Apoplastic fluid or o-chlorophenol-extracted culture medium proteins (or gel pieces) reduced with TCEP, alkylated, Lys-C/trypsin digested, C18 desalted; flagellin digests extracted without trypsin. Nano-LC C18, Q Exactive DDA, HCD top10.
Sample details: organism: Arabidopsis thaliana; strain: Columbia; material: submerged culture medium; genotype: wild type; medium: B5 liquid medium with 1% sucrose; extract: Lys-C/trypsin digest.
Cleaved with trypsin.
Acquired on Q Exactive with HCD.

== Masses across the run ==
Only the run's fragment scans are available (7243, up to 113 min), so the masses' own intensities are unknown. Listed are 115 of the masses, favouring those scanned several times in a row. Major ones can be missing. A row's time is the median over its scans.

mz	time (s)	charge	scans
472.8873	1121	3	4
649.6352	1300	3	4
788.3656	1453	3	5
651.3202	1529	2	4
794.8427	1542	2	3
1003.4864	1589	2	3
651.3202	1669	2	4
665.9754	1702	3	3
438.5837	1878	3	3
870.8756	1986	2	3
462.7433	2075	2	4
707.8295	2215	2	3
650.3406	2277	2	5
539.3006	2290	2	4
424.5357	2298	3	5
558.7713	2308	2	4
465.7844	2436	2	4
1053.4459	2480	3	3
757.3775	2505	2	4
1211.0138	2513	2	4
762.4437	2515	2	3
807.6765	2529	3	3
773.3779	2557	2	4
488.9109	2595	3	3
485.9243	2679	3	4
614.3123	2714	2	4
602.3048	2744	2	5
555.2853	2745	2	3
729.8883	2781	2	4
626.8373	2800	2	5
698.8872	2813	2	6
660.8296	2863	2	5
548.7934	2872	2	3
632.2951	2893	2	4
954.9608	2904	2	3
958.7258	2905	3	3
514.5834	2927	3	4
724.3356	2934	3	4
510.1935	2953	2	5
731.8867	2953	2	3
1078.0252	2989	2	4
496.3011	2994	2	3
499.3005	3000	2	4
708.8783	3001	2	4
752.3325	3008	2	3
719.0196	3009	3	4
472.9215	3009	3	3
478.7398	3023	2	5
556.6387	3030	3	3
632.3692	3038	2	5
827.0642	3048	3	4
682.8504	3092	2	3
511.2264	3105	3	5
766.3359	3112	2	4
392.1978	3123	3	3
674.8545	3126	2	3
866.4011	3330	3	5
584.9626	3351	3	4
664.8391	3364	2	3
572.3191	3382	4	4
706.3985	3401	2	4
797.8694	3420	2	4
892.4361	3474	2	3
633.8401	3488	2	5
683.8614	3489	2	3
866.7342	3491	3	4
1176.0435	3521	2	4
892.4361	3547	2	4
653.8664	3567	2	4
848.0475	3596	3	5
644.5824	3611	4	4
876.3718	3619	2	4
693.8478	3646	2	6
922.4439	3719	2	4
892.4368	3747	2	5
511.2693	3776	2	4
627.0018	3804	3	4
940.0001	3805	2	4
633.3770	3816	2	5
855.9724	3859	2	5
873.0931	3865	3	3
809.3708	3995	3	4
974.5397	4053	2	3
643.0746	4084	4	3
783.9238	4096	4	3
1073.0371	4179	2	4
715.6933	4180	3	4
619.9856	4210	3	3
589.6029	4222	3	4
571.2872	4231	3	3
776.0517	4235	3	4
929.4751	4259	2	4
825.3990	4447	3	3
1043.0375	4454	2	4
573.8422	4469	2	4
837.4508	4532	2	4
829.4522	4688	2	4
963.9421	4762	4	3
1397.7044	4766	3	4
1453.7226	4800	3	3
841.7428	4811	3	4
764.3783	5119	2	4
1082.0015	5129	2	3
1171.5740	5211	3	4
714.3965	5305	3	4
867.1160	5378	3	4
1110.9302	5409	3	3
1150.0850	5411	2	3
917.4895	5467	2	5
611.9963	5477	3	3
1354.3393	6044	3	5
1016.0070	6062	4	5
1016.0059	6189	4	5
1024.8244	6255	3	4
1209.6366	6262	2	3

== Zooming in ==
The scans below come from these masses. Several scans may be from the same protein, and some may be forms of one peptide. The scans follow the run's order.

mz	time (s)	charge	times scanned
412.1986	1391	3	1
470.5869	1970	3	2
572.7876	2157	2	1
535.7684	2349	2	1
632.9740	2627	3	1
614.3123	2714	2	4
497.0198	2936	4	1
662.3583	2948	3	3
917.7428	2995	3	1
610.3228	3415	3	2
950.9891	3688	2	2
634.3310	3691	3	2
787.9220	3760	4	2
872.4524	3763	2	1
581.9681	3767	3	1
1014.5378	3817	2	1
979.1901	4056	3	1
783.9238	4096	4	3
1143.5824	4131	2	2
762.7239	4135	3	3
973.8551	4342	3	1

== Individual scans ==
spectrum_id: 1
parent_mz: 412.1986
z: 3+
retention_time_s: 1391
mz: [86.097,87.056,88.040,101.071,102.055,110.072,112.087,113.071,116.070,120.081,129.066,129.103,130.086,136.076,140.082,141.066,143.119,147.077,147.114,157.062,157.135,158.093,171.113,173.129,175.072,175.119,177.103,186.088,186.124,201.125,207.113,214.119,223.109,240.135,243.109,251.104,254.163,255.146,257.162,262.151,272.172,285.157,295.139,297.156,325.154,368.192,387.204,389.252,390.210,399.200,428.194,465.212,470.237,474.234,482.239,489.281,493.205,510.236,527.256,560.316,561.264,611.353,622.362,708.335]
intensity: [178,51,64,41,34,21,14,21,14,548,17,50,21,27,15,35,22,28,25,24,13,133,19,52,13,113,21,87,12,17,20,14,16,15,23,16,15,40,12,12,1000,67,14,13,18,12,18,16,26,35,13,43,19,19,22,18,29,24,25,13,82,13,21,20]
Fragment assignments:
  87.056 a1
  88.040 D immonium
  101.071 internal AG-CO
  112.087 R-NH3 immonium
  120.081 F immonium
  129.066 internal AG
  143.119 internal AV-CO
  147.077 internal SS-CO
  157.062 internal SS-H2O
  158.093 a2
  171.113 internal AV
  175.072 internal SS
  175.119 y1
  186.088 b2
  186.124 internal VN-CO
  214.119 internal VN
  243.109 internal NAG
  254.163 y2-H2O
  255.146 y2-NH3
  257.162 a3
  272.172 y2
  285.157 b3
  387.204 y3
  399.200 b4
  470.237 b5
  474.234 y4
  510.236 b6-NH3
  527.256 b6
  561.264 y5
  708.335 y6
Plausible peptides:
* NAVNAGFSSDPR, probability 99%
Source protein: Peroxidase 71 (PER71, Q43387, Arabidopsis thaliana)

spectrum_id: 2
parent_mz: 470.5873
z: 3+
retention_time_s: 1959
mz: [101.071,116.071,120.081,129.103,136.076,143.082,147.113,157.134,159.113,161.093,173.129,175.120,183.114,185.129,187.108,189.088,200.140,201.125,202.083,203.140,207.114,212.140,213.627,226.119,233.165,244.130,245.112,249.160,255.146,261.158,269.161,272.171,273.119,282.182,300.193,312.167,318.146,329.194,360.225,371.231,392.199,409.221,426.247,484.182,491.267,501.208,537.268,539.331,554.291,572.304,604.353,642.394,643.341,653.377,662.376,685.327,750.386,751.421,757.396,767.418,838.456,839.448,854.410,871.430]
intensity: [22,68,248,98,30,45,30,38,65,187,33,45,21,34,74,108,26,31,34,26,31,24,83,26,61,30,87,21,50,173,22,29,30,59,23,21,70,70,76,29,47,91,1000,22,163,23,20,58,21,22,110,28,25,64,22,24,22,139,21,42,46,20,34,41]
Fragment assignments:
  157.134 internal LA-CO
  159.113 a2
  173.129 internal SL-CO
  175.120 y1
  183.114 internal SL-H2O
  185.129 internal LA
  187.108 b2
  201.125 internal SL
  202.083 internal SN
  213.627 y4++
  255.146 y2-NH3
  272.171 y2
  273.119 internal ASN
  282.182 b3-H2O
  300.193 b3
  312.167 y3-NH3
  329.194 y3
  371.231 b4
  409.221 y4-NH3
  426.247 y4
  539.331 y5
  554.291 b6-H2O
  572.304 b6
  643.341 b7
  653.377 y6
  750.386 y7-NH3
  767.418 y7
  838.456 y8
  854.410 b9-NH3
  871.430 b9
Plausible peptides:
* VSLASNANNLPGPR, probability 99%
Source protein: Peroxidase 71 (PER71, Q43387, Arabidopsis thaliana)

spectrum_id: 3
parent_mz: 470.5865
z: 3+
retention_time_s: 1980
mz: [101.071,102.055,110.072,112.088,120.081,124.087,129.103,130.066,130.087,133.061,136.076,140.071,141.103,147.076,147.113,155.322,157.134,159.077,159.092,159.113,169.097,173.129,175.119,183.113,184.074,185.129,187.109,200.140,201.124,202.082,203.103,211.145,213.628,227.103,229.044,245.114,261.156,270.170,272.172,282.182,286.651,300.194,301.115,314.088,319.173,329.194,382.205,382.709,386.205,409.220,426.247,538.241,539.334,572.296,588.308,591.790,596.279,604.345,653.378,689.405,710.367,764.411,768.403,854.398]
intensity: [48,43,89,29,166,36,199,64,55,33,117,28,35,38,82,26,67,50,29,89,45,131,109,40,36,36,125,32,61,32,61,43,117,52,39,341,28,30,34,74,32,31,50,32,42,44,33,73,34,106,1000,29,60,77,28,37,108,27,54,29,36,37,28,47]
Same precursor as scan 2 and at about the same time. Recurring here: that scan's b6, y1, y2, y3, y4, y4++, y5 and y6.
Fragment assignments:
  112.088 R-NH3 immonium
  157.134 internal LA-CO
  159.077 internal AS
  159.113 a2
  169.097 b2-H2O
  173.129 internal SL-CO
  175.119 y1
  183.113 internal SL-H2O
  184.074 internal SN-H2O
  185.129 internal LA
  187.109 b2
  201.124 internal SL
  202.082 internal SN
  211.145 internal LP
  213.628 y4++
  270.170 y5++
  272.172 y2
  282.182 b3-H2O
  300.194 b3
  329.194 y3
  386.205 internal LASN
  409.220 y4-NH3
  426.247 y4
  539.334 y5
  572.296 b6
  653.378 y6
  854.398 b9-NH3
Plausible peptides:
* VSLASNANNLPGPR, probability 99%
Source protein: Peroxidase 71 (PER71, Q43387, Arabidopsis thaliana)

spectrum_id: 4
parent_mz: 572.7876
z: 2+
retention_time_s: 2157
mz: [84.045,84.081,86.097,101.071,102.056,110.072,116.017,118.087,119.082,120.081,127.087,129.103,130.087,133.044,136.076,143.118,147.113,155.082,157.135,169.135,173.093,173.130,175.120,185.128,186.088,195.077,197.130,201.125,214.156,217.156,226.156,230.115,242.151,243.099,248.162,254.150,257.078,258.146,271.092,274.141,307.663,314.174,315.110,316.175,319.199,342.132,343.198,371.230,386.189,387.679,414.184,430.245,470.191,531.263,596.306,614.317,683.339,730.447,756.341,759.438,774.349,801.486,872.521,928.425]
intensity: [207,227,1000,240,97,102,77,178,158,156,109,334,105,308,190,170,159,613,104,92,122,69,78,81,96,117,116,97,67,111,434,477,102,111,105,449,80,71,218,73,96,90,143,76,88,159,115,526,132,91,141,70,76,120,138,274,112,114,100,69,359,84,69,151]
Fragment assignments:
  84.045 E-H2O immonium
  86.097 L/I immonium
  101.071 Q immonium
  102.056 E immonium
  118.087 y1
  133.044 C(cam) immonium
  217.156 y2
  230.115 b2
  254.150 internal PGV
  314.174 internal LEA
  343.198 b3
  371.230 y4
  414.184 internal C[+57.0215]PGV
  531.263 y5
  596.306 b6-H2O
  614.317 b6
  756.341 b7-H2O
  774.349 b7
  928.425 b9
Plausible peptides:
* TQLEAAC[+57.0215]PGVV, probability 99%
Source protein: Peroxidase 71 (PER71, Q43387, Arabidopsis thaliana)

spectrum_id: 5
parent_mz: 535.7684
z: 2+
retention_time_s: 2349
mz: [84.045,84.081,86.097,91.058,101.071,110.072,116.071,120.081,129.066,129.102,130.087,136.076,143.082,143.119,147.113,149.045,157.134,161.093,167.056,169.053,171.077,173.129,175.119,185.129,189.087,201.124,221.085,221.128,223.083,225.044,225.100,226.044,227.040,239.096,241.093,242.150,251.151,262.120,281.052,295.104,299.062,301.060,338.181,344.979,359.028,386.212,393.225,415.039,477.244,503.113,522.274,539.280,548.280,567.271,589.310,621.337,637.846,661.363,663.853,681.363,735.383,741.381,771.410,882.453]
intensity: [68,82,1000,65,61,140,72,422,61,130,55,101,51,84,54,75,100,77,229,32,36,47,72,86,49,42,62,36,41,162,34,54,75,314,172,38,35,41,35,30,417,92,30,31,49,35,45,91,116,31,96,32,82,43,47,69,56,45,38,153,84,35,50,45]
Fragment assignments:
  84.045 E-H2O immonium
  120.081 F immonium
  161.093 a2
  171.077 b2-H2O
  175.119 y1
  189.087 b2
  393.225 y3
  522.274 y4
  621.337 y5
  735.383 y6
  882.453 y7
Plausible peptides:
* STFNVEFAR, probability 99%
Source protein: Peroxidase 71 (PER71, Q43387, Arabidopsis thaliana)

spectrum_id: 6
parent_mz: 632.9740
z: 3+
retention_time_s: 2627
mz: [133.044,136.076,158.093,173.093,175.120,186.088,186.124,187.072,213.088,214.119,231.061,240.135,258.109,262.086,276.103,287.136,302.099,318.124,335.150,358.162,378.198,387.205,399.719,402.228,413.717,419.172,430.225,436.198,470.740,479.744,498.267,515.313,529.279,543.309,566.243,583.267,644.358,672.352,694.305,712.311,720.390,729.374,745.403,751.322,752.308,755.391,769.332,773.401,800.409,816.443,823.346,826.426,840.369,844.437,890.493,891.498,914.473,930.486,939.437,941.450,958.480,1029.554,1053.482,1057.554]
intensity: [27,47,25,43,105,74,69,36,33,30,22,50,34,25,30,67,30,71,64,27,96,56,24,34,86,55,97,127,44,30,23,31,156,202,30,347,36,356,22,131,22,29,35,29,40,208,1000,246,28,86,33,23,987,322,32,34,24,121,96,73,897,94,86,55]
Fragment assignments:
  133.044 C(cam) immonium
  158.093 y1-NH3
  173.093 internal TA
  175.120 y1
  186.088 internal AN
  186.124 internal NV-CO
  187.072 internal GE
  214.119 internal NV
  258.109 internal AGE
  262.086 internal TC[+57.0215]
  287.136 internal TAN
  318.124 y2-NH3
  335.150 y2
  378.198 b6-H2O++
  387.205 b6++
  402.228 a3
  413.717 b7-H2O++
  419.172 y3-NH3
  430.225 b3
  436.198 y3
  470.740 b8-H2O++
  479.744 b8++
  515.313 a4
  529.279 b9++
  543.309 b4
  566.243 y4-NH3
  583.267 y4
  644.358 a5
  672.352 b5
  694.305 y5-H2O
  712.311 y5
  745.403 a6
  751.322 y6-H2O
  752.308 y6-NH3
  755.391 b6-H2O
  769.332 y6
  773.401 b6
  816.443 a7
  823.346 y7-NH3
  826.426 b7-H2O
  840.369 y7
  844.437 b7
  930.486 a8
  939.437 y8
  941.450 b8-NH3
  958.480 b8
  1029.554 a9
  1053.482 y9
  1057.554 b9
Plausible peptides:
* RC[+57.0215]ILETANVAGEFTC[+57.0215]R, probability 99%
Source protein: PAR1 protein (At3g54040, A0A1I9LQ94, Arabidopsis thaliana)

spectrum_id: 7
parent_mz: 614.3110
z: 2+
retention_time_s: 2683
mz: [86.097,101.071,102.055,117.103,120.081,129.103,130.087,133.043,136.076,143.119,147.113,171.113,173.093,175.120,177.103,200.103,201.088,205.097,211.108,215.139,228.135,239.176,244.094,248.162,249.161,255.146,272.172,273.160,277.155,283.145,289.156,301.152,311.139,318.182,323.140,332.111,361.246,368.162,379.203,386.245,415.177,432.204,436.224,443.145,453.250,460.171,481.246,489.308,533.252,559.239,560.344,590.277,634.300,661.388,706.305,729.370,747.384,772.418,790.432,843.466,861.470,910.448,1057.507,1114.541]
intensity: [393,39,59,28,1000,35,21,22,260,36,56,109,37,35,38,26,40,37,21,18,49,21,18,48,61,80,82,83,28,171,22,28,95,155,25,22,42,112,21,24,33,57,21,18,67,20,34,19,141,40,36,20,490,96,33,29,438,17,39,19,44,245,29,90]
Fragment assignments:
  86.097 L/I immonium
  120.081 F immonium
  133.043 C(cam) immonium
  136.076 Y immonium
  143.119 a2
  171.113 b2
  175.120 y1
  177.103 internal GF-CO
  205.097 internal GF
  215.139 internal LT
  249.161 internal YL-CO
  255.146 y2-NH3
  272.172 y2
  277.155 internal YL
  283.145 internal FY-CO
  311.139 internal FY
  318.182 b3
  368.162 internal GFY
  415.177 y3-NH3
  432.204 y3
  453.250 a4
  481.246 b4
  533.252 y4
  634.300 y5
  729.370 y6-H2O
  747.384 y6
  910.448 y7
  1057.507 y8
  1114.541 y9
Plausible peptides:
* IGFYLTTC[+57.0215]PR, probability 99%
Source protein: Peroxidase 71 (PER71, Q43387, Arabidopsis thaliana)

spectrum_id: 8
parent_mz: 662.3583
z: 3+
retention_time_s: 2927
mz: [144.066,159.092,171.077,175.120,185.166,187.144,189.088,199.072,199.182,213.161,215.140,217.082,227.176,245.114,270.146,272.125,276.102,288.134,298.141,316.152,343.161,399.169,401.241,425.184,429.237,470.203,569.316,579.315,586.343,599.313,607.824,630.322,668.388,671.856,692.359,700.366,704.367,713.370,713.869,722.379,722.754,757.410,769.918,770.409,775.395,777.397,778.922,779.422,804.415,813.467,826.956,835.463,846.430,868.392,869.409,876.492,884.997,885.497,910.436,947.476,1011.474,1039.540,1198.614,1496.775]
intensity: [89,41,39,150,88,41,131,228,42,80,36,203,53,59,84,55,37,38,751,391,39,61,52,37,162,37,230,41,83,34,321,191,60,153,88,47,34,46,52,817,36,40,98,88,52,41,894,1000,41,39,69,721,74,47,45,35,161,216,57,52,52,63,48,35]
Fragment assignments:
  159.092 W immonium
  175.120 y1
  185.166 internal VI-CO
  187.144 internal LT-CO
  189.088 a2
  199.072 b2-H2O
  199.182 internal IL-CO
  213.161 internal VI
  215.140 internal LT
  217.082 b2
  227.176 internal IL
  298.141 b3-H2O
  316.152 b3
  401.241 a4
  429.237 b4
  569.316 y5-NH3
  579.315 y10++
  586.343 y5
  599.313 y11-NH3++
  607.824 y11++
  668.388 y6-NH3
  671.856 y12++
  713.370 y13-H2O++
  713.869 y13-NH3++
  722.379 y13++
  769.918 y14-H2O++
  770.409 y14-NH3++
  778.922 y14++
  779.422 y14++ M+1
  813.467 y7
  826.956 y15-NH3++
  835.463 y15++
  876.492 y16-NH3++
  884.997 y16++
  885.497 y16++ M+1
  1039.540 y9-NH3
  1496.775 b14
Plausible peptides:
* DTVILTQGTGWQVPTGRR, probability 99%
Source protein: Peroxidase 71 (PER71, Q43387, Arabidopsis thaliana)

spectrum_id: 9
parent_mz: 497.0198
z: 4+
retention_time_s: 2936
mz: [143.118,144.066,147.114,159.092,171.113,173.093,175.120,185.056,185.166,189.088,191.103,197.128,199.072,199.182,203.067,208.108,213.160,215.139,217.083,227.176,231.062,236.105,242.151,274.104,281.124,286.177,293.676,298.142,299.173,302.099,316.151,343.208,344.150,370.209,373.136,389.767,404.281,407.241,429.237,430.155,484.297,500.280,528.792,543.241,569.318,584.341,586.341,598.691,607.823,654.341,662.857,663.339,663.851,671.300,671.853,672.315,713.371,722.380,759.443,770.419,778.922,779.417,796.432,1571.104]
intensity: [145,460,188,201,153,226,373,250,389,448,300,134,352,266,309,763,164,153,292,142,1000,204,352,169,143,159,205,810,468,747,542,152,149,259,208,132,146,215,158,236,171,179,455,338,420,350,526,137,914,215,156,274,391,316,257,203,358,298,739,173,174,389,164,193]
The same neutral mass as scan 8, in a different charge state and at about the same time. The peaks in common include that scan's b3, b4, y1, y5, y11++, y12++, y13++ and y14++.
Fragment assignments:
  159.092 W immonium
  175.120 y1
  185.166 internal VI-CO
  189.088 a2
  197.128 internal VP
  199.072 b2-H2O
  199.182 internal IL-CO
  213.160 internal VI
  215.139 internal LT
  217.083 b2
  227.176 internal IL
  293.676 y5++
  298.142 b3-H2O
  316.151 b3
  343.208 y6++
  407.241 y7++
  429.237 b4
  500.280 y8++
  528.792 y9++
  569.318 y5-NH3
  586.341 y5
  607.823 y11++
  662.857 y12-H2O++
  663.339 y12-NH3++
  671.853 y12++
  713.371 y13-H2O++
  722.380 y13++
  778.922 y14++
Plausible peptides:
* DTVILTQGTGWQVPTGRR, probability 99%
Source protein: Peroxidase 71 (PER71, Q43387, Arabidopsis thaliana)

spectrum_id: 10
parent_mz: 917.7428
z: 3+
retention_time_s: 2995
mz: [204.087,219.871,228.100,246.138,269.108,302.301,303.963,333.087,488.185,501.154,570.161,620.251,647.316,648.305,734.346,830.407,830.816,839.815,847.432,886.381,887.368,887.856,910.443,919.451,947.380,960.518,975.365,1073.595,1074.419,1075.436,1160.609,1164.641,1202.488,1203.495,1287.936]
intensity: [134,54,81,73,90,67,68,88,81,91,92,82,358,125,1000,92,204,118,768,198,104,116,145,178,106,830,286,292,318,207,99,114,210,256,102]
Fragment assignments:
  269.108 b2
  333.087 internal GC[+57.0215]D
  488.185 b7++
  647.316 y6
  734.346 y7
  830.407 y8-NH3
  830.816 b14-H2O++
  839.815 b14++
  847.432 y8
  887.856 b15-NH3++
  960.518 y9
  975.365 b7
  1073.595 y10
  1074.419 b8
  1202.488 b9
  1203.495 b9 M+1
Plausible peptides:
* MHFHDC[+57.0215]FVQGC[+57.0215]DGSILISGANTER, probability 90%
Source protein: Peroxidase 71 (PER71, Q43387, Arabidopsis thaliana)

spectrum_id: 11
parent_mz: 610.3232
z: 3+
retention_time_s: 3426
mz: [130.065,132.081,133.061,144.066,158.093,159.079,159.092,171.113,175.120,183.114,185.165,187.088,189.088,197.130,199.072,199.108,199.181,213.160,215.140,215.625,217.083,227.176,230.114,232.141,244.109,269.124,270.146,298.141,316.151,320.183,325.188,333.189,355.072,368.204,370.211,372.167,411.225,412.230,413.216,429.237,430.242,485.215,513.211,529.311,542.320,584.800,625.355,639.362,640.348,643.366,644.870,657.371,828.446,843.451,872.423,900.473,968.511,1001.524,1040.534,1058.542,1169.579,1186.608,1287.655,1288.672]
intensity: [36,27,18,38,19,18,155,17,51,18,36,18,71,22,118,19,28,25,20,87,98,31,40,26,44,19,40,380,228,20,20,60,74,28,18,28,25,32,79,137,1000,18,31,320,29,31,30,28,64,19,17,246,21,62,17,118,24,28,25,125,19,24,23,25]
Relative to scan 9, the neutral mass is about 156.10 Da lighter. Recurring here: scan 9's b2, b3, b4 and y1. Moved by the same mass, divided by the ion's charge: that scan's y5 to 430.242 (y4 here), y5++ to 215.625 (y4++ here).
Fragment assignments:
  158.093 y1-NH3
  159.079 internal GT
  159.092 W immonium
  171.113 internal PT-CO
  175.120 y1
  185.165 internal VI-CO
  189.088 a2
  197.130 internal VP
  199.072 b2-H2O
  199.108 internal PT
  199.181 internal IL-CO
  213.160 internal VI
  215.140 internal LT
  215.625 y4++
  217.083 b2
  227.176 internal IL
  230.114 internal TQ
  232.141 y2
  244.109 internal GW
  298.141 b3-H2O
  316.151 b3
  320.183 y6-H2O++
  325.188 internal QVP
  333.189 y3
  372.167 internal GWQ
  411.225 b4-H2O
  412.230 y4-H2O
  413.216 y4-NH3
  429.237 b4
  430.242 y4
  529.311 y5
  542.320 b5
  584.800 y11-H2O++
  625.355 b6-H2O
  639.362 y6-H2O
  640.348 y6-NH3
  643.366 b6
  657.371 y6
  828.446 b8
  843.451 y7
  900.473 y8
  968.511 b10-H2O
  1001.524 y9
  1040.534 y10-H2O
  1058.542 y10
  1169.579 y11-NH3
  1186.608 y11
  1287.655 y12
Plausible peptides:
* DTVILTQGTGWQVPTGR, probability 99%
Source protein: Peroxidase 71 (PER71, Q43387, Arabidopsis thaliana)

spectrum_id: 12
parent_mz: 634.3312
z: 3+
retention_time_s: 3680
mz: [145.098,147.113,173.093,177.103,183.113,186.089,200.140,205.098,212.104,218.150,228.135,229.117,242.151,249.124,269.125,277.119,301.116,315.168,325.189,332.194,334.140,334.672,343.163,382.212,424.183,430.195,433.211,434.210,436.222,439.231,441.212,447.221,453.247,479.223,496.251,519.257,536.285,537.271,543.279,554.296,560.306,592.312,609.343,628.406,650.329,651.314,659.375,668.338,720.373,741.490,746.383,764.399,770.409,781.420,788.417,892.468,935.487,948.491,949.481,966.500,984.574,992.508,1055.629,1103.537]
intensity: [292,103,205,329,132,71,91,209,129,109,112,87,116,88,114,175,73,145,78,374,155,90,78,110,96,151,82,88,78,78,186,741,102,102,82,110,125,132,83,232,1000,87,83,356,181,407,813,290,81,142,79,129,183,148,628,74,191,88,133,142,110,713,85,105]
Fragment assignments:
  145.098 a2
  147.113 y1
  173.093 b2
  177.103 internal GF-CO
  186.089 internal QG
  200.140 y2-H2O
  205.098 internal GF
  212.104 b3-H2O
  218.150 y2
  228.135 internal NL
  229.117 internal EV
  242.151 internal LQ
  249.124 internal FE-CO
  269.125 internal GPN
  277.119 internal FE
  301.116 internal DNA
  315.168 y3-NH3
  325.189 internal PNL
  332.194 y3
  334.140 internal GFE
  343.163 internal IDN
  382.212 internal GPNL
  424.183 b5-NH3
  430.195 y4-NH3
  433.211 internal GFEV
  439.231 internal PNLN
  441.212 b5
  447.221 y4
  536.285 b6-H2O
  537.271 b6-NH3
  543.279 y5-NH3
  554.296 b6
  560.306 y5
  650.329 b7-H2O
  651.314 b7-NH3
  659.375 y6
  668.338 b7
  764.399 b8-NH3
  770.409 y7-H2O
  781.420 b8
  788.417 y7
  935.487 y8
  948.491 b10-H2O
  949.481 b10-NH3
  966.500 b10
  992.508 y9
  1103.537 y10-NH3
Plausible peptides:
* TAGPNLNLQGFEVIDNAK, probability 99%
Source protein: Peroxidase 71 (PER71, Q43387, Arabidopsis thaliana)

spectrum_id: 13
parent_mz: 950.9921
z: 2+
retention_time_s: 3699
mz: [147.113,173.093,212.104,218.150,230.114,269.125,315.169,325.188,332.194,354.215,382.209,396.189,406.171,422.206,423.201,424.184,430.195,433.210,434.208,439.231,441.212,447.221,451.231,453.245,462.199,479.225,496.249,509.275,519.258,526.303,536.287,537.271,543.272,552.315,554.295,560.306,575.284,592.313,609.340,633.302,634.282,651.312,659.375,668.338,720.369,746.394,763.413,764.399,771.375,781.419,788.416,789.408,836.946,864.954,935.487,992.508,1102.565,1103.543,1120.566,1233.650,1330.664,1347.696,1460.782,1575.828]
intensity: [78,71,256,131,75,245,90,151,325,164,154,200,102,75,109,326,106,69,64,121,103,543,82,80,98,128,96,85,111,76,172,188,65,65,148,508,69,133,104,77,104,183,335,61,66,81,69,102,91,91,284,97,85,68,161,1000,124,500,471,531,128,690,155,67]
The same neutral mass as scan 12, at another charge and at about the same time. Recurring here: scan 12's y2, y3, y4, y5, y6, y7, y8 and y9.
Fragment assignments:
  147.113 y1
  173.093 b2
  212.104 b3-H2O
  218.150 y2
  230.114 b3
  269.125 internal GPN
  315.169 y3-NH3
  325.188 internal PNL
  332.194 y3
  382.209 internal GPNL
  423.201 b5-H2O
  424.184 b5-NH3
  430.195 y4-NH3
  433.210 internal GFEV
  439.231 internal PNLN
  441.212 b5
  447.221 y4
  462.199 internal QGFE
  526.303 a6
  536.287 b6-H2O
  537.271 b6-NH3
  552.315 internal PNLNL
  554.295 b6
  560.306 y5
  651.312 b7-NH3
  659.375 y6
  668.338 b7
  763.413 b8-H2O
  764.399 b8-NH3
  781.419 b8
  788.416 y7
  864.954 y16++
  935.487 y8
  992.508 y9
  1102.565 y10-H2O
  1103.543 y10-NH3
  1120.566 y10
  1233.650 y11
  1330.664 y12-NH3
  1347.696 y12
  1460.782 y13
Plausible peptides:
* TAGPNLNLQGFEVIDNAK, probability 99%
Source protein: Peroxidase 71 (PER71, Q43387, Arabidopsis thaliana)

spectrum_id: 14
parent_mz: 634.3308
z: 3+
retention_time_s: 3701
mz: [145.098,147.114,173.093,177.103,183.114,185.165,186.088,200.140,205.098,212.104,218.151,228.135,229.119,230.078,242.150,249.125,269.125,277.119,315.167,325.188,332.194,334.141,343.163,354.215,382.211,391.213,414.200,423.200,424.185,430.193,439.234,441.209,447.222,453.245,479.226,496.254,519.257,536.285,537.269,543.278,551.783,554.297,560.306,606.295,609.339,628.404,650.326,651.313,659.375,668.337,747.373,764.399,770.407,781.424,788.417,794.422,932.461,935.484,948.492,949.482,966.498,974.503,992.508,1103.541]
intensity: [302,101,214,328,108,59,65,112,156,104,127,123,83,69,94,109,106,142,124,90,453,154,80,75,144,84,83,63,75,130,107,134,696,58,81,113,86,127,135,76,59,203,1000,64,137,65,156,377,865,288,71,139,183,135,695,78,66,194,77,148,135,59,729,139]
Same neutral mass as scan 13, at another charge and at about the same time. The peaks in common include scan 13's y2, y3, y4, y5, y6, y7, y8 and y9.
Fragment assignments:
  145.098 a2
  147.114 y1
  173.093 b2
  177.103 internal GF-CO
  186.088 internal QG
  200.140 y2-H2O
  205.098 internal GF
  212.104 b3-H2O
  218.151 y2
  228.135 internal NL
  229.119 internal EV
  230.078 internal DN
  242.150 internal LQ
  249.125 internal FE-CO
  269.125 internal GPN
  277.119 internal FE
  315.167 y3-NH3
  325.188 internal PNL
  332.194 y3
  334.141 internal GFE
  343.163 internal IDN
  382.211 internal GPNL
  414.200 internal IDNA
  423.200 b5-H2O
  424.185 b5-NH3
  430.193 y4-NH3
  439.234 internal PNLN
  441.209 b5
  447.222 y4
  536.285 b6-H2O
  537.269 b6-NH3
  543.278 y5-NH3
  551.783 y10-H2O++
  554.297 b6
  560.306 y5
  650.326 b7-H2O
  651.313 b7-NH3
  659.375 y6
  668.337 b7
  764.399 b8-NH3
  770.407 y7-H2O
  781.424 b8
  788.417 y7
  935.484 y8
  948.492 b10-H2O
  949.482 b10-NH3
  966.498 b10
  974.503 y9-H2O
  992.508 y9
  1103.541 y10-NH3
Plausible peptides:
* TAGPNLNLQGFEVIDNAK, probability 99%
Source protein: Peroxidase 71 (PER71, Q43387, Arabidopsis thaliana)

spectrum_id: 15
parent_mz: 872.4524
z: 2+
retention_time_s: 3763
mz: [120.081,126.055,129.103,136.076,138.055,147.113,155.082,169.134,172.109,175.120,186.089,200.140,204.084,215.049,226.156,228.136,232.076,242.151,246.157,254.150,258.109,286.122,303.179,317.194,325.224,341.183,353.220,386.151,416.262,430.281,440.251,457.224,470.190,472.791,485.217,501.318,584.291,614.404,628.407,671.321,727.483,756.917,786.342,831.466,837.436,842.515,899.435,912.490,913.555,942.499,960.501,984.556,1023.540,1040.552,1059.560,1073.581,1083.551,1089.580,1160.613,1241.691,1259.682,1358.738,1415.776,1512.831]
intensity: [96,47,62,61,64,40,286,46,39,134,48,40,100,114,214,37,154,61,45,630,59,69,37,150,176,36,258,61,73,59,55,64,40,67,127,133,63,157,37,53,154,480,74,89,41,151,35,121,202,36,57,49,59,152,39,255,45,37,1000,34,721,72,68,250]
Fragment assignments:
  155.082 internal PG
  175.120 y1
  204.084 a2
  232.076 b2
  246.157 y2
  254.150 internal PGV
  317.194 y3
  353.220 internal PGVV
  386.151 b4
  430.281 y4
  440.251 internal PGVVS
  457.224 a5
  485.217 b5
  501.318 y5
  584.291 b6
  614.404 y6
  671.321 b7
  727.483 y7
  756.917 y15++
  842.515 y8
  913.555 y9
  1073.581 y10
  1160.613 y11
  1259.682 y12
  1358.738 y13
  1415.776 y14
  1512.831 y15
Plausible peptides:
* AC[+57.0215]PGVVSC[+57.0215]ADILALAAR, probability 85%
Source protein: Peroxidase 71 (PER71, Q43387, Arabidopsis thaliana) (or a close relative)

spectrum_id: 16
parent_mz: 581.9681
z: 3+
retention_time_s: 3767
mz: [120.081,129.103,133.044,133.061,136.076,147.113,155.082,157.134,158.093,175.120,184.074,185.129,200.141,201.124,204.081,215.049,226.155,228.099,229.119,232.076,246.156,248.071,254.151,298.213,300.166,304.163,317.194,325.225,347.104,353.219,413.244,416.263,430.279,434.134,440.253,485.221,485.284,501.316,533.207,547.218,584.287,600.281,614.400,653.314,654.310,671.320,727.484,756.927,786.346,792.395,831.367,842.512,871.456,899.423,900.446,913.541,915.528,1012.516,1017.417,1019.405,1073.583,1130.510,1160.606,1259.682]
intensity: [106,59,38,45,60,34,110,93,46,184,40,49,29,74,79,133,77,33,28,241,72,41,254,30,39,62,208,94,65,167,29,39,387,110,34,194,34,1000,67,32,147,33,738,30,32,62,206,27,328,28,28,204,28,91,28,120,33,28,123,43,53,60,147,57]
Same neutral mass as scan 15, at another charge and at about the same time. Recurring here: that scan's y5, y6, y7, y8, y9, y10, y11 and y12.
Fragment assignments:
  133.044 C(cam) immonium
  155.082 internal PG
  157.134 internal LA-CO
  158.093 y1-NH3
  175.120 y1
  185.129 internal LA
  201.124 internal DI-CO
  204.081 a2
  229.119 internal DI
  232.076 b2
  246.156 y2
  248.071 internal SC[+57.0215]
  254.151 internal PGV
  298.213 internal ILA
  300.166 y3-NH3
  317.194 y3
  347.104 internal C[+57.0215]AD
  353.219 internal PGVV
  413.244 internal ADIL
  430.279 y4
  434.134 internal SC[+57.0215]AD
  440.253 internal PGVVS
  485.221 b5
  501.316 y5
  584.287 b6
  600.281 internal PGVVSC[+57.0215]
  614.400 y6
  653.314 b7-H2O
  671.320 b7
  727.484 y7
  842.512 y8
  913.541 y9
  1017.417 b10
  1073.583 y10
  1130.510 b11
  1160.606 y11
  1259.682 y12
Plausible peptides:
* AC[+57.0215]PGVVSC[+57.0215]ADILALAAR, probability 95%
Source protein: Peroxidase 71 (PER71, Q43387, Arabidopsis thaliana) (or a close relative)

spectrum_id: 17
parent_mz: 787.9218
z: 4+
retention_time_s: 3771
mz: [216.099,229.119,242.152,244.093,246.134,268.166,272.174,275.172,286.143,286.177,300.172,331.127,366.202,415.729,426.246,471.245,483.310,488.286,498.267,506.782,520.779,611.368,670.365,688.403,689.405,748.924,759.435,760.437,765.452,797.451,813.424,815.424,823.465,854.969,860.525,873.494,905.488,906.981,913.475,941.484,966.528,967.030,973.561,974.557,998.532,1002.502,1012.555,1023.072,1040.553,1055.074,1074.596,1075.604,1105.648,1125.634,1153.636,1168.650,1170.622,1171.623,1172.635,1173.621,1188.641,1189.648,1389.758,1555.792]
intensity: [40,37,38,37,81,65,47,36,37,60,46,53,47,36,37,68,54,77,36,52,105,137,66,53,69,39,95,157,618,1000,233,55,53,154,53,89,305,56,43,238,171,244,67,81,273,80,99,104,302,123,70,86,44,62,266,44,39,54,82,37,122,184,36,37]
Fragment assignments:
  216.099 internal QS
  242.152 b5++
  244.093 internal DQ
  272.174 y2
  300.172 internal LW
  331.127 internal QSD
  366.202 y6++
  426.246 y4-CH4SO
  471.245 b9++
  483.310 b5
  520.779 b10++
  611.368 b6
  670.365 b12++
  748.924 y13++
  765.452 y14-CH4SO++
  797.451 y14++
  813.424 b8
  854.969 y15++
  873.494 y16-CH4SO++
  905.488 y16++
  941.484 b9
  966.528 y17-CH4SO++
  967.030 y17-CH4SO++ M+1
  998.532 y17++
  1012.555 a10
  1023.072 y18-CH4SO++
  1040.553 b10
  1055.074 y18++
  1153.636 b11
  1168.650 y10
  1555.792 b14
Plausible peptides:
* GRGVLQSDQVLWTDPATRPIVQQLM[+15.9949]APR, probability 90%
Source protein: Peroxidase 71 (PER71, Q43387, Arabidopsis thaliana)

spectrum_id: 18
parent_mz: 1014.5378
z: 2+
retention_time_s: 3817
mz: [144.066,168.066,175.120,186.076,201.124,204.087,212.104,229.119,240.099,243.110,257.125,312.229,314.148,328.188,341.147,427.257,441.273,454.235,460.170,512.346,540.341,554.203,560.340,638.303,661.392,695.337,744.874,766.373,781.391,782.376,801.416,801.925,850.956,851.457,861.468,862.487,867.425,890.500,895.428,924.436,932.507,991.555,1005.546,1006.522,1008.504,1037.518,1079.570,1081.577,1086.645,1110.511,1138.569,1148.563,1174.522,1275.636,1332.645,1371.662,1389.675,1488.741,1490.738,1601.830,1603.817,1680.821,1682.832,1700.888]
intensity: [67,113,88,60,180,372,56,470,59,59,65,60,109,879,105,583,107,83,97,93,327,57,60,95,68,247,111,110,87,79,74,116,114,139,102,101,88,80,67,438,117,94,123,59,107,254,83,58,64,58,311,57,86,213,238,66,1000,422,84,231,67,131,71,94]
Fragment assignments:
  175.120 y1
  201.124 a2
  229.119 b2
  312.229 internal LVV
  328.188 b3
  427.257 b4
  512.346 a5
  540.341 b5
  638.303 y5
  695.337 y6
  744.874 y15++
  766.373 y7
  801.416 y16++
  801.925 y16++ M+1
  850.956 y17++
  851.457 y17++ M+1
  867.425 y8
  890.500 b9
  924.436 y9
  991.555 b10
  1005.546 precursor-H2O++
  1037.518 y10
  1086.645 b11-H2O
  1138.569 y11
  1275.636 y12
  1332.645 y13
  1371.662 y14-H2O
  1389.675 y14
  1488.741 y15
  1601.830 y16
  1700.888 y17
Plausible peptides:
* DLVVLVGGHTIGTAGC[+57.0215]GVFR, probability 99%
Source protein: Peroxidase 71 (PER71, Q43387, Arabidopsis thaliana)

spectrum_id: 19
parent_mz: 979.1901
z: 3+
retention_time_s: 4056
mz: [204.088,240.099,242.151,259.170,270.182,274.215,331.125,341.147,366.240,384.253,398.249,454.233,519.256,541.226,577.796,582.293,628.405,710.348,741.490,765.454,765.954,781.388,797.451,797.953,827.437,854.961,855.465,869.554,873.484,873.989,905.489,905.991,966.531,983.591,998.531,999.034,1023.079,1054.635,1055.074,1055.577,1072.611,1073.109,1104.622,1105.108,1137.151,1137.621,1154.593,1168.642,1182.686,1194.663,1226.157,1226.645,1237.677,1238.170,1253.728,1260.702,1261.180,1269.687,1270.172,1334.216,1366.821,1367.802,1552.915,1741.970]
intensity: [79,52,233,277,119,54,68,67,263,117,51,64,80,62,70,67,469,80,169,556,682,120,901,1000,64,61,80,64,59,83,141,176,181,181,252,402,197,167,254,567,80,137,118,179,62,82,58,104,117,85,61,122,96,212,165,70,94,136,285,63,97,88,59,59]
Against scan 17, this peptide measures about 213.11 Da lighter. Recurring here: scan 17's y10, y14++, y15++, y16++, y17++ and y18++. Moved by the same mass: that scan's b6 to 398.249 (b4 here), b10 to 827.437 (b8 here).
Fragment assignments:
  270.182 b3
  398.249 b4
  582.293 b6-H2O
  710.348 b7-H2O
  765.454 y14-CH4SO++
  765.954 y14-CH4SO++ M+1
  797.451 y14++
  797.953 y14++ M+1
  827.437 b8
  854.961 y15++
  855.465 y15++ M+1
  905.489 y16++
  905.991 y16++ M+1
  966.531 y17-CH4SO++
  998.531 y17++
  999.034 y17++ M+1
  1023.079 y18-CH4SO++
  1055.074 y18++
  1055.577 y18++ M+1
  1072.611 y19-CH4SO++
  1073.109 y19-CH4SO++ M+1
  1104.622 y19++
  1168.642 y10
  1226.157 y21++
  1269.687 y22++
Plausible peptides:
* GVLQSDQVLWTDPATRPIVQQLM[+15.9949]APR, probability 85%
Source protein: Peroxidase 71 (PER71, Q43387, Arabidopsis thaliana)

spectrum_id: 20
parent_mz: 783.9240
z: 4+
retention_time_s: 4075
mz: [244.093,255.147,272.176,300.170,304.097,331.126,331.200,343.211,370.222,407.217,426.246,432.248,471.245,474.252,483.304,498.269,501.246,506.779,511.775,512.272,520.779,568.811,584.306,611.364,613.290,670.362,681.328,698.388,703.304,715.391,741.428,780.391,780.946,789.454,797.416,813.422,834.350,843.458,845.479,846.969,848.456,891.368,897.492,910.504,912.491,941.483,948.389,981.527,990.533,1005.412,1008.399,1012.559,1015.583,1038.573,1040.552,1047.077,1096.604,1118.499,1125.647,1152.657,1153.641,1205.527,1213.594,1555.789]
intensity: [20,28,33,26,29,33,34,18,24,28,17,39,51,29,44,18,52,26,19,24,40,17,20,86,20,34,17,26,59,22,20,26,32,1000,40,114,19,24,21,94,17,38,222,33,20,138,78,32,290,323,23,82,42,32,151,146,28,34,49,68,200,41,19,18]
Relative to scan 17, the neutral mass is about 15.99 Da lighter. Shared peaks include scan 17's b9, b9++, b10, b10++, b11, b12++, b14 and y2. Shifted by that mass, divided by the ion's charge: scan 17's y10 to 1152.657, y14++ to 789.454, y15++ to 846.969, y16++ to 897.492, y17++ to 990.533.
Fragment assignments:
  244.093 internal DQ
  255.147 y2-NH3
  272.176 y2
  300.170 internal LW
  331.126 internal QSD
  343.211 y3
  370.222 b4
  407.217 b8++
  426.246 internal PATR
  471.245 b9++
  474.252 y4
  483.304 b5
  511.775 b10-H2O++
  512.272 b10-NH3++
  520.779 b10++
  568.811 b11-NH3++
  611.364 b6
  670.362 b12++
  715.391 y6
  780.946 y14-NH3++
  789.454 y14++
  813.422 b8
  843.458 y7
  846.969 y15++
  897.492 y16++
  941.483 b9
  981.527 y17-H2O++
  990.533 y17++
  1012.559 a10
  1038.573 y9-NH3
  1040.552 b10
  1047.077 y18++
  1096.604 y19++
  1125.647 a11
  1152.657 y10
  1153.641 b11
  1555.789 b14
Plausible peptides:
* GRGVLQSDQVLWTDPATRPIVQQLMAPR, probability 99%
Source protein: Peroxidase 71 (PER71, Q43387, Arabidopsis thaliana)

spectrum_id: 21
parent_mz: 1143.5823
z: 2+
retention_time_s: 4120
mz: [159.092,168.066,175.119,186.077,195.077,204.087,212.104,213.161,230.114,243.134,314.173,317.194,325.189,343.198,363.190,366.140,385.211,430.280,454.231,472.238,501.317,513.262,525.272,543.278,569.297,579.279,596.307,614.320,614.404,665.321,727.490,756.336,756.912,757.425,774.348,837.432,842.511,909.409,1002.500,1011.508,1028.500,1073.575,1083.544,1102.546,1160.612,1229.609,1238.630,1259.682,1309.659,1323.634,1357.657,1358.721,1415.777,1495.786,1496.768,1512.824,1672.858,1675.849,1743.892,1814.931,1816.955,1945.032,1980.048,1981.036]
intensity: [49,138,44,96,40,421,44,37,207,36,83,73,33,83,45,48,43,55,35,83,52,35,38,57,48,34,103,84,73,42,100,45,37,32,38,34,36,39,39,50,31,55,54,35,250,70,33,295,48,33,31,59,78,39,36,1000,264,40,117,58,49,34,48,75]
Relative to scan 15, this peptide measures about 542.26 Da heavier. Shared peaks include scan 15's y7, y8, y10, y11, y12, y14, y15 and y15++. Shifted by that mass: scan 15's b2 to 774.348 (b7 here).
Fragment assignments:
  175.119 y1
  212.104 b2-H2O
  230.114 b2
  243.134 internal LE
  314.173 internal LEA
  317.194 y3
  325.189 b3-H2O
  343.198 b3
  385.211 internal LEAA
  430.280 y4
  454.231 b4-H2O
  472.238 b4
  501.317 y5
  525.272 b5-H2O
  543.278 b5
  596.307 b6-H2O
  614.320 b6
  614.404 y6
  727.490 y7
  756.336 b7-H2O
  756.912 y15++
  774.348 b7
  842.511 y8
  1073.575 y10
  1160.612 y11
  1259.682 y12
  1415.777 y14
  1495.786 y15-NH3
  1512.824 y15
  1672.858 y16
  1743.892 y17
  1814.931 y18
Plausible peptides:
* TQLEAAC[+57.0215]PGVVSC[+57.0215]ADILALAAR, probability 99%
Source protein: Peroxidase 71 (PER71, Q43387, Arabidopsis thaliana)

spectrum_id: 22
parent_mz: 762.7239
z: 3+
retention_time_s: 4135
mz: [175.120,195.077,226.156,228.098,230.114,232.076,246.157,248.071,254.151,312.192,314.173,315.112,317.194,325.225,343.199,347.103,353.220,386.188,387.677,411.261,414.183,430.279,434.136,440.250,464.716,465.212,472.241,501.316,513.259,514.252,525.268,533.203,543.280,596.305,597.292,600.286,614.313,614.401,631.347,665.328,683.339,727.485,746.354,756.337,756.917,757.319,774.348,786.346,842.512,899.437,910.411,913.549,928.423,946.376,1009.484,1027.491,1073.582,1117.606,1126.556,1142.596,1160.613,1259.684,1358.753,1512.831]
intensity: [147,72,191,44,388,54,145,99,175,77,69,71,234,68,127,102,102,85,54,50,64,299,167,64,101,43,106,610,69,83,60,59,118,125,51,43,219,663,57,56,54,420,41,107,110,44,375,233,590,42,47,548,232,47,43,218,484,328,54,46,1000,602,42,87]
Same neutral mass as scan 21, in a different charge state and at about the same time. Recurring here: that scan's y6, y7, y8, y10, y11, y12, y15 and y15++.
Fragment assignments:
  175.120 y1
  230.114 b2
  232.076 internal AC[+57.0215]
  246.157 y2
  248.071 internal SC[+57.0215]
  254.151 internal PGV
  314.173 internal LEA
  315.112 internal C[+57.0215]PG
  317.194 y3
  343.199 b3
  347.103 internal C[+57.0215]AD
  353.220 internal PGVV
  414.183 internal C[+57.0215]PGV
  430.279 y4
  434.136 internal SC[+57.0215]AD
  440.250 internal PGVVS
  472.241 b4
  501.316 y5
  525.268 b5-H2O
  543.280 b5
  596.305 b6-H2O
  597.292 b6-NH3
  600.286 internal PGVVSC[+57.0215]
  614.313 b6
  614.401 y6
  727.485 y7
  746.354 a7
  756.337 b7-H2O
  756.917 y15++
  757.319 b7-NH3
  774.348 b7
  842.512 y8
  910.411 b9-H2O
  913.549 y9
  928.423 b9
  1009.484 b10-H2O
  1027.491 b10
  1073.582 y10
  1126.556 b11
  1142.596 y11-H2O
  1160.613 y11
  1259.684 y12
  1358.753 y13
  1512.831 y15
Plausible peptides:
* TQLEAAC[+57.0215]PGVVSC[+57.0215]ADILALAAR, probability 99%
Source protein: Peroxidase 71 (PER71, Q43387, Arabidopsis thaliana)

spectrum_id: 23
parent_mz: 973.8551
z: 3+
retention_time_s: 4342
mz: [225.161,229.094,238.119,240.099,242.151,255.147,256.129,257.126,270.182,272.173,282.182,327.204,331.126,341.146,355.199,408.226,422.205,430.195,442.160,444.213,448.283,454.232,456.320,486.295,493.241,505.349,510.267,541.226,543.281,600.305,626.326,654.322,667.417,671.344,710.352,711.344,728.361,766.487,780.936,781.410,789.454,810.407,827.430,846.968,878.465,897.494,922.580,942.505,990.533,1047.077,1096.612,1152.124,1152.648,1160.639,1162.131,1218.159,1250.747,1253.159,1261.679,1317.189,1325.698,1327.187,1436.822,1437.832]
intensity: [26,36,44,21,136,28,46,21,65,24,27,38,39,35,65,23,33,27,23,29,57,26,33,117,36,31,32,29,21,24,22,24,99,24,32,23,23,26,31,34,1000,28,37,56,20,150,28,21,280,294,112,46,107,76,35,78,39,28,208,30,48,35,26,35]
Compared with scan 19, this peptide measures about 16.01 Da lighter. Shared peaks include that scan's b3 and b8. Shifted by that mass, divided by the ion's charge: scan 19's y14++ to 789.454, y15++ to 846.968, y16++ to 897.494, y17++ to 990.533, y18++ to 1047.077.
Fragment assignments:
  242.151 internal LQ
  255.147 y2-NH3
  257.126 internal QQ
  270.182 b3
  272.173 y2
  331.126 internal QSD
  430.195 internal SDQV
  444.213 internal LQSD
  600.305 b6
  710.352 b7-H2O
  728.361 b7
  780.936 y14-NH3++
  789.454 y14++
  810.407 b8-NH3
  827.430 b8
  846.968 y15++
  897.494 y16++
  990.533 y17++
  1047.077 y18++
  1096.612 y19++
  1152.124 y20-NH3++
  1160.639 y20++
  1218.159 y21++
  1253.159 y22-NH3++
  1261.679 y22++
  1317.189 y23-NH3++
  1325.698 y23++
Plausible peptides:
* GVLQSDQVLWTDPATRPIVQQLMAPR, probability 99%
Source protein: Peroxidase 71 (PER71, Q43387, Arabidopsis thaliana)

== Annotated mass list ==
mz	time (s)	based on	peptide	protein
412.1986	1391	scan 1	NAVNAGFSSDPR	PER71
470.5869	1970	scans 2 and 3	VSLASNANNLPGPR	PER71
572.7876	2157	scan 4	TQLEAAC[+57.0215]PGVV	PER71
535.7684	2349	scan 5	STFNVEFAR	PER71
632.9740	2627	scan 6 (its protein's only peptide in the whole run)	RC[+57.0215]ILETANVAGEFTC[+57.0215]R	PAR1 protein (A0A1I9LQ94) (rests on one peptide)
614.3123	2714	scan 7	IGFYLTTC[+57.0215]PR	PER71
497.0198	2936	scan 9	DTVILTQGTGWQVPTGRR	PER71
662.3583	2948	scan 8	DTVILTQGTGWQVPTGRR	PER71
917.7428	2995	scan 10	MHFHDC[+57.0215]FVQGC[+57.0215]DGSILISGANTER	PER71
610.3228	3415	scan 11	DTVILTQGTGWQVPTGR	PER71
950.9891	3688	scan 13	TAGPNLNLQGFEVIDNAK	PER71
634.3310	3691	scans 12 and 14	TAGPNLNLQGFEVIDNAK	PER71
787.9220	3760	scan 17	GRGVLQSDQVLWTDPATRPIVQQLM[+15.9949]APR	PER71
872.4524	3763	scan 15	AC[+57.0215]PGVVSC[+57.0215]ADILALAAR	PER71 (or a close relative)
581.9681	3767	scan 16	AC[+57.0215]PGVVSC[+57.0215]ADILALAAR	PER71 (or a close relative)
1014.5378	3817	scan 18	DLVVLVGGHTIGTAGC[+57.0215]GVFR	PER71
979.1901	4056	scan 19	GVLQSDQVLWTDPATRPIVQQLM[+15.9949]APR	PER71
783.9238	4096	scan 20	GRGVLQSDQVLWTDPATRPIVQQLMAPR	PER71
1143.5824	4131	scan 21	TQLEAAC[+57.0215]PGVVSC[+57.0215]ADILALAAR	PER71
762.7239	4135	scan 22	TQLEAAC[+57.0215]PGVVSC[+57.0215]ADILALAAR	PER71
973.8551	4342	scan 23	GVLQSDQVLWTDPATRPIVQQLMAPR	PER71

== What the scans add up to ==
- Scans 1, 2, 3, 4, 5, 7, 8, 9, 10, 11, 12, 13, 14, 15, 16, 17, 18, 19, 20, 21, 22 and 23: 14 peptides of Peroxidase 71 (PER71, Q43387, Arabidopsis thaliana). These scans cover residues 37-46, 53-64, 72-153, 157-170, 189-208 and 266-302 of its 328 residues. 1 of the peptides could also come from a close relative.